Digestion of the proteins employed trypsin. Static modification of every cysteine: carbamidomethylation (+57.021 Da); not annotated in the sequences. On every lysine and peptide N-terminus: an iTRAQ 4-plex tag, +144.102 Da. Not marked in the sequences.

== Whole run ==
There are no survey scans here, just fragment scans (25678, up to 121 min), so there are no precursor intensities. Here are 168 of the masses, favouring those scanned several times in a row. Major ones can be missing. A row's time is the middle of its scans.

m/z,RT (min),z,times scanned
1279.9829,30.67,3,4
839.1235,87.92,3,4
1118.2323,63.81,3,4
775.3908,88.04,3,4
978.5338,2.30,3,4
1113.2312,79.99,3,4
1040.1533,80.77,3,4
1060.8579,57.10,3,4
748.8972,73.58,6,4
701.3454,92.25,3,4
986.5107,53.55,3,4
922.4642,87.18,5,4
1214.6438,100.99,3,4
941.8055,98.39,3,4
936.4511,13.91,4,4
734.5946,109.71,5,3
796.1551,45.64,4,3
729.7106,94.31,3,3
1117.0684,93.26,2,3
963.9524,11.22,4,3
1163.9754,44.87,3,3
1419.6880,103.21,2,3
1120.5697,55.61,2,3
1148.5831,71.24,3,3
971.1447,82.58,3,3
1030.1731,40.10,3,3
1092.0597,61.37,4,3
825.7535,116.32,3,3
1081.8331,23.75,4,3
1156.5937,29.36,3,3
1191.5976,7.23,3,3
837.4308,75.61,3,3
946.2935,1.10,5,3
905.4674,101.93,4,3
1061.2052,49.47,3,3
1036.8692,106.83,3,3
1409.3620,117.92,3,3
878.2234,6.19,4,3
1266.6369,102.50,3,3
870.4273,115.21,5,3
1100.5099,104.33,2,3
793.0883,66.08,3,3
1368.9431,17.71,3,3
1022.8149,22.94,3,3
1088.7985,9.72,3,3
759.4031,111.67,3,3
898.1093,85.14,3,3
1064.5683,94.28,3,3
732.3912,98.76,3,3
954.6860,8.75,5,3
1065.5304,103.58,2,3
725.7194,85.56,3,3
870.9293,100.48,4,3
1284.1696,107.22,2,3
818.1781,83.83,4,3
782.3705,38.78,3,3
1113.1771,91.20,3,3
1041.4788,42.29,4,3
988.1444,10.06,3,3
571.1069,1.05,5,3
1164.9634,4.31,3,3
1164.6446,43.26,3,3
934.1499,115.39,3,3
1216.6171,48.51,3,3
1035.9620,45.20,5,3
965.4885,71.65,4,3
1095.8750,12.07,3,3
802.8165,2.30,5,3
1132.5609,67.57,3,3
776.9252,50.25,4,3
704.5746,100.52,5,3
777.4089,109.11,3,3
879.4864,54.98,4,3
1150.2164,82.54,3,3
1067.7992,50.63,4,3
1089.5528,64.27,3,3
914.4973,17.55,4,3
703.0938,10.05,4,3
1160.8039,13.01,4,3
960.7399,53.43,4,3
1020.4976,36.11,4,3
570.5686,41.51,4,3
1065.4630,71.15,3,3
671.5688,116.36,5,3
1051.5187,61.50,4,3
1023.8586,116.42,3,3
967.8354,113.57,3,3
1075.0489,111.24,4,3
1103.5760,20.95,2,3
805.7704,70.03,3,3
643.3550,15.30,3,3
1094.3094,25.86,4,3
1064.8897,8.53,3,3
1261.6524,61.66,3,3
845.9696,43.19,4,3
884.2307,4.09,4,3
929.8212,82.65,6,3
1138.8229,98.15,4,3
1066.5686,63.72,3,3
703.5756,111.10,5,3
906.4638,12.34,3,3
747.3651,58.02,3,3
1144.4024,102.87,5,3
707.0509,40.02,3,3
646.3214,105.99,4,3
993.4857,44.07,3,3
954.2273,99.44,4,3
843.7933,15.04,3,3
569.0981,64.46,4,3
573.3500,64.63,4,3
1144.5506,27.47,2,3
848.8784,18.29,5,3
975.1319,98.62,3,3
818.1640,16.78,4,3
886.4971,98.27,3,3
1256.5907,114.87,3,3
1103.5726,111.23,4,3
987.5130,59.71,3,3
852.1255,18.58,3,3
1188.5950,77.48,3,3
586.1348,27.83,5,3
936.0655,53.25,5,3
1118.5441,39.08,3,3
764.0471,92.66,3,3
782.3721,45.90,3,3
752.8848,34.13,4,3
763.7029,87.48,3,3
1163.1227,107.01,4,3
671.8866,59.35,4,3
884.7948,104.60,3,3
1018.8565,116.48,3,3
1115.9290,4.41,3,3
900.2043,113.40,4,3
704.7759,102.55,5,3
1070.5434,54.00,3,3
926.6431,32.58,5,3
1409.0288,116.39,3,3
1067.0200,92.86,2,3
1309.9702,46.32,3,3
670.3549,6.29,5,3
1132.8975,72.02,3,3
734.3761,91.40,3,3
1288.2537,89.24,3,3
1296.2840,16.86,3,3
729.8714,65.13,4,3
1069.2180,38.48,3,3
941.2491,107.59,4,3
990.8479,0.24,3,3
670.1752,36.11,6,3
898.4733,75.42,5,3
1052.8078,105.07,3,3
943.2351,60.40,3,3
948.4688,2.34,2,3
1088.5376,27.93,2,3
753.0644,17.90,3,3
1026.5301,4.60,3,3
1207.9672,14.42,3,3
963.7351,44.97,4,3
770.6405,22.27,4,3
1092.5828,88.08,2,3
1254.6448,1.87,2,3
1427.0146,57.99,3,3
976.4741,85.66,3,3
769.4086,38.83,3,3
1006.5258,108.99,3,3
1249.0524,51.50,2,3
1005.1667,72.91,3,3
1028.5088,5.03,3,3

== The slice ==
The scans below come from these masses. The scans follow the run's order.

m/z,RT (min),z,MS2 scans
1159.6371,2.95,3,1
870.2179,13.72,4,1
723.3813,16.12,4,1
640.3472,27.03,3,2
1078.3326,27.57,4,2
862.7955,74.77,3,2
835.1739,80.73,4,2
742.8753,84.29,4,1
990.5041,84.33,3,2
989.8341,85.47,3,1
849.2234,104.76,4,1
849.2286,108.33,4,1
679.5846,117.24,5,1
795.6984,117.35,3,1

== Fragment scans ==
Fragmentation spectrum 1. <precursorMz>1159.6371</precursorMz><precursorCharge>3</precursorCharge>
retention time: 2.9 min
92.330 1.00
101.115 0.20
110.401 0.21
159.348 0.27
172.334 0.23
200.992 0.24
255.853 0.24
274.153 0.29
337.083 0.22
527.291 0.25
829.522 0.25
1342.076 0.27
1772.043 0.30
Assigned peaks:
274.153  b1
Rank 1: EEWKGQAETNKILNTSSVIPVDGLCVR at M+1
How sure: possible, 50%
Other possibilities: none in contention

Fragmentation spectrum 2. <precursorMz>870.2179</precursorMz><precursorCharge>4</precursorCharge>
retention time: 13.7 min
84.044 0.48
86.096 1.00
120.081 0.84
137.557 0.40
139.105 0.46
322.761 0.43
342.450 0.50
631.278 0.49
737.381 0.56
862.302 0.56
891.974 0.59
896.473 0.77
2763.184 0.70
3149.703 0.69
Assigned peaks:
896.473  y8
84.044  immonium E-H2O
86.096  immonium L/I
Rank 1: VLEKDAEVIVDWRPLDDALDSSSILYAR at M+1
How sure: possible, 60%
Other possibilities: none in contention

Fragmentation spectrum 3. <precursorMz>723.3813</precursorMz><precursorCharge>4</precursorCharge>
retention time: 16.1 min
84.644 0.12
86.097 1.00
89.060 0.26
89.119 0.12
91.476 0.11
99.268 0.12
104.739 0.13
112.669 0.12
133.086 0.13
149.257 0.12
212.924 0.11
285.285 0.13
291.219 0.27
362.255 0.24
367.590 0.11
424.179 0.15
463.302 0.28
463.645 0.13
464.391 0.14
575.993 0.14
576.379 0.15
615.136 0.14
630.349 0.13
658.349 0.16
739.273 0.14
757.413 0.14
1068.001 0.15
Assigned peaks:
291.219  y1
362.255  y2
463.302  y3
576.379  y4
658.349  b5
757.413  b6
86.097  immonium L/I
Rank 1: VN(deam)GELVDACDLIENDAQLSIITAK
How sure: probable, 85%
Other possibilities: none in contention

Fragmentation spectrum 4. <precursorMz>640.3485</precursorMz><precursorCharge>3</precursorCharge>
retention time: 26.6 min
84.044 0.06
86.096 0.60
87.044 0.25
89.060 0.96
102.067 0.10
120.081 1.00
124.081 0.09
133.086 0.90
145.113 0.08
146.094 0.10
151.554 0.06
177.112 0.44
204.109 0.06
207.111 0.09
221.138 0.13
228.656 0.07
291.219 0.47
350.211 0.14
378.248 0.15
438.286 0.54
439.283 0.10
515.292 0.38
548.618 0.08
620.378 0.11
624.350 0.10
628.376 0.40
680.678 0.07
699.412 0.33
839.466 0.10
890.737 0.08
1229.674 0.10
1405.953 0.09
Assigned peaks:
291.219  y1
438.286  y2
624.350  y4
515.292  b4
628.376  b5
699.412  b6
839.466  b8-H2O
84.044  immonium E-H2O
86.096  immonium L/I
120.081  immonium F
Rank 1: VAEAIAASFGSFADFK
How sure: probable, 90%
Other possibilities: none in contention

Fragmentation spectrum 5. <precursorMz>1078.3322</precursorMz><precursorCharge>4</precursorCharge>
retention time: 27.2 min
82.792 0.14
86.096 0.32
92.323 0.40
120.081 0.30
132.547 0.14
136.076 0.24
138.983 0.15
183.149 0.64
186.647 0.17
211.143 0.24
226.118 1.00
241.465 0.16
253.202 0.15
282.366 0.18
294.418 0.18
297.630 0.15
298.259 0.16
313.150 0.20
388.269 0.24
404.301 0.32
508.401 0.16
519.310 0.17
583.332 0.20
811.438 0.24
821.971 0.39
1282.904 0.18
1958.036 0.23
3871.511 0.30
Assigned peaks:
404.301  y2
821.971  b12^2
86.096  immonium L/I
136.076  immonium Y
Rank 1: YIGPEVPKEDLIWQDPLPQPIYNPTEQDIIDLK at M+1
How sure: possible, 40%
Other possibilities: YKHLAFLAESCATLSQEQHSQELLAELLTHLERR - unlikely, 10%; YIGPEVPKEDLIWQDPLPQPIYN(deam)PTEQDIIDLK - unlikely, 10%

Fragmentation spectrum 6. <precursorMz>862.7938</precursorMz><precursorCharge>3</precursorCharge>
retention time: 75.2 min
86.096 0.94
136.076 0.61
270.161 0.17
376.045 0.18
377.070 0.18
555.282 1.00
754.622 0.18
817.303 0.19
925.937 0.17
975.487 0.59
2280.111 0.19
Assigned peaks:
975.487  y7
555.282  b8^2
86.096  immonium L/I
136.076  immonium Y
Rank 1: EHLIDELDYILLPTEGWNK
How sure: possible, 60%
Other possibilities: none in contention

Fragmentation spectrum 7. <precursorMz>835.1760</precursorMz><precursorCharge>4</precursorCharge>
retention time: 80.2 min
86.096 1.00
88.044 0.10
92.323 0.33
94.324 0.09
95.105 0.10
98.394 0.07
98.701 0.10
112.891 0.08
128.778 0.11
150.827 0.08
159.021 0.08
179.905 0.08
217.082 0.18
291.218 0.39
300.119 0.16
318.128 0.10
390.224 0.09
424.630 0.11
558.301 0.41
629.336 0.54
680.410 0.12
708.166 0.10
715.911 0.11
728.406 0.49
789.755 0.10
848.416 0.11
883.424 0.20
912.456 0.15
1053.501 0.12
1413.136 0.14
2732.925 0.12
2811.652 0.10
Assigned peaks:
291.218  y1
680.410  y4
883.424  y14^2
558.301  b4
629.336  b5
728.406  b6
912.456  b8-NH3
217.082  int TD
300.119  int TDT-H2O
318.128  int TDT
86.096  immonium L/I
Rank 1: NIADAVNSVLTDTIADMSQDTSIHEFIK at M+1
How sure: unlikely, 35%
Other possibilities: NIADAVN(deam)SVLTDTIADMSQDTSIHEFIK - unlikely, 25%
Either deamidation, or the instrument picked a heavier isotope.

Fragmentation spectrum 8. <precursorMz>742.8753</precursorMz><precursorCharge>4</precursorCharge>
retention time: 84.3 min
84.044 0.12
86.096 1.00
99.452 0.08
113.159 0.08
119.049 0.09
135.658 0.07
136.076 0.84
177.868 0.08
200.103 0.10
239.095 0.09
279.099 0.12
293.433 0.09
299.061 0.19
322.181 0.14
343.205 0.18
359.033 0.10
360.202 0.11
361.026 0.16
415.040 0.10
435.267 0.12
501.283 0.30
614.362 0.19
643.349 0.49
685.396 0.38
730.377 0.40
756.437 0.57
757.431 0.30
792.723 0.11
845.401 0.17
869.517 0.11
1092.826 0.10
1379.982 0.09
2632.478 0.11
Assigned peaks:
501.283  y5
614.362  y6
685.396  y7
343.205  y7^2
200.103  int QA
84.044  immonium E-H2O
86.096  immonium L/I
136.076  immonium Y
Rank 1: ATFAGLYSLDVGEEGDQAIAEALAAPSR at M+2
How sure: possible, 40%
Other possibilities: ATFAGLYSLDVGEEGDQ(deam)AIAEALAAPSR at M+1 - unlikely, 20%
Either deamidation, or the instrument picked a heavier isotope.

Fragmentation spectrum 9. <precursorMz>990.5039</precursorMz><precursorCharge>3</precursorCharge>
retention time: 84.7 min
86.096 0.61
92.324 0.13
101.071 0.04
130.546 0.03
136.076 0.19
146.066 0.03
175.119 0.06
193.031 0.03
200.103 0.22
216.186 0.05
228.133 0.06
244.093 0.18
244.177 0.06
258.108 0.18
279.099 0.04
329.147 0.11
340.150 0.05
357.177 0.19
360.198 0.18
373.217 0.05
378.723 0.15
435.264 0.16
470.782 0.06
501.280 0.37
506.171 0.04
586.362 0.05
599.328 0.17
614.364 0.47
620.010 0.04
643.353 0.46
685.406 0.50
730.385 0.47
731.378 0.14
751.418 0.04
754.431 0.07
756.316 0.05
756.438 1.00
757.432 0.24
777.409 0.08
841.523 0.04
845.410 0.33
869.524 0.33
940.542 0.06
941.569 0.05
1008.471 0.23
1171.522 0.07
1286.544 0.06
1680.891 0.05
Assigned peaks:
175.119  y1
501.280  y5
614.364  y6
685.406  y7
86.096  immonium L/I
101.071  immonium Q
136.076  immonium Y
Rank 1: ATFAGLYSLDVGEEGDQAIAEALAAPSR at M+3
How sure: possible, 55%
Other possibilities: NSAVLPPTCLGEEPENTPANSRTLTR at M+1 - unlikely, 10%
More than one sequence is compatible with the scan.

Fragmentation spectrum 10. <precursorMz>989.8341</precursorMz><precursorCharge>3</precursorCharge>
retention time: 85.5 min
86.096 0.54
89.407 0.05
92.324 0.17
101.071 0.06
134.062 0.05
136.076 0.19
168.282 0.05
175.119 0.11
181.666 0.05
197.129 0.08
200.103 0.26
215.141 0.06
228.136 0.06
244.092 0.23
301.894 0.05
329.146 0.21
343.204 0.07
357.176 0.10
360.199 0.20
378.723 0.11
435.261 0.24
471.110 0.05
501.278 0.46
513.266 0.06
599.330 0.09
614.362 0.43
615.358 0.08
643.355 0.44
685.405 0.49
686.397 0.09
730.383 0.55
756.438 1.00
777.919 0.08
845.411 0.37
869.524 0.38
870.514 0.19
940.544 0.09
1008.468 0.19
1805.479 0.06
Assigned peaks:
175.119  y1
501.278  y5
614.362  y6
685.405  y7
343.204  y7^2
599.330  y12^2
86.096  immonium L/I
101.071  immonium Q
136.076  immonium Y
Rank 1: ATFAGLYSLDVGEEGDQAIAEALAAPSR at M+1
How sure: possible, 50%
Other possibilities: VRAVDADSGYNAWLSYELQPPASSAR - unlikely, 5%
More than one sequence is compatible with the scan.

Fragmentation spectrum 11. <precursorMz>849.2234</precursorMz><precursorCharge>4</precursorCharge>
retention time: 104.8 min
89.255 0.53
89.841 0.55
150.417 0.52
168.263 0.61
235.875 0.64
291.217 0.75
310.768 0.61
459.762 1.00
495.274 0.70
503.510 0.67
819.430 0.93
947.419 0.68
Assigned peaks:
291.217  y1
Rank 1: FGVSAAAAVAVAAGPVEAAEEKTEFDVILK at M+1
How sure: possible, 50%
Other possibilities: none in contention

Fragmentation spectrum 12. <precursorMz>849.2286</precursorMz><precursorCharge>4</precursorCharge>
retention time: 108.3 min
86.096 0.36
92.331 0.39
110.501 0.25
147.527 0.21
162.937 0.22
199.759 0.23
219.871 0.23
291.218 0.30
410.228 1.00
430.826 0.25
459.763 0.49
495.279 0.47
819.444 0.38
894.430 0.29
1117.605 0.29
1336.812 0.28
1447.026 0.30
Assigned peaks:
291.218  y1
1117.605  y18^2
819.444  b8
86.096  immonium L/I
Rank 1: FGVSAAAAVAVAAGPVEAAEEKTEFDVILK at M+1
How sure: possible, 60%
Other possibilities: none in contention

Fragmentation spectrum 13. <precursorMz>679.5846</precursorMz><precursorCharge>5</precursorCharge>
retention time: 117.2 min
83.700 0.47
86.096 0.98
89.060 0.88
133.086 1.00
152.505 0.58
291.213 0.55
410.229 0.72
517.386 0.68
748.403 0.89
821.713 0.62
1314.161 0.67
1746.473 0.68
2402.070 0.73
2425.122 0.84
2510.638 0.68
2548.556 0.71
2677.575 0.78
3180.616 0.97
Assigned peaks:
291.213  y1
517.386  y3
748.403  b7
86.096  immonium L/I
Rank 1: FGVSAAAAVAVAAGPVEAAEEKTEFDVILK at M+1
How sure: possible, 60%
Other possibilities: none in contention

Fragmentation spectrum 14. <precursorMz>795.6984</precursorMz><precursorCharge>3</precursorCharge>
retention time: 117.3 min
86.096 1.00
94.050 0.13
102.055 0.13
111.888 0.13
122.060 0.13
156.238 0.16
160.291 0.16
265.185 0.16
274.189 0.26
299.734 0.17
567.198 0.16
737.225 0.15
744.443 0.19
Assigned peaks:
274.189  y2
567.198  b3
86.096  immonium L/I
102.055  immonium E
Rank 1: CDM(ox)VDDEELLELVEMEVR at M+1
How sure: possible, 40%
Other possibilities: none in contention

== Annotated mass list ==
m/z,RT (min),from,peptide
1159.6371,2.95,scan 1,EEWKGQAETNKILNTSSVIPVDGLCVR at M+1 (uncertain)
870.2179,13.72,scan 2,VLEKDAEVIVDWRPLDDALDSSSILYAR at M+1 (uncertain)
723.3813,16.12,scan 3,VN(deam)GELVDACDLIENDAQLSIITAK
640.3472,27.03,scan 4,VAEAIAASFGSFADFK
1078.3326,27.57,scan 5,YIGPEVPKEDLIWQDPLPQPIYNPTEQDIIDLK at M+1 (only a guess)
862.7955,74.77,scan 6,EHLIDELDYILLPTEGWNK (uncertain)
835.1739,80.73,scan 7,NIADAVNSVLTDTIADMSQDTSIHEFIK at M+1 (only a guess)
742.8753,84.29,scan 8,ATFAGLYSLDVGEEGDQAIAEALAAPSR at M+2 (only a guess)
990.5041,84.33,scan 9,ATFAGLYSLDVGEEGDQAIAEALAAPSR at M+3 (uncertain)
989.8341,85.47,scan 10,ATFAGLYSLDVGEEGDQAIAEALAAPSR at M+1 (uncertain)
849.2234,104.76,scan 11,FGVSAAAAVAVAAGPVEAAEEKTEFDVILK at M+1 (uncertain)
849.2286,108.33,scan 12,FGVSAAAAVAVAAGPVEAAEEKTEFDVILK at M+1 (uncertain)
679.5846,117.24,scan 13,FGVSAAAAVAVAAGPVEAAEEKTEFDVILK at M+1 (uncertain)
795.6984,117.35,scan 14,CDM(ox)VDDEELLELVEMEVR at M+1 (only a guess)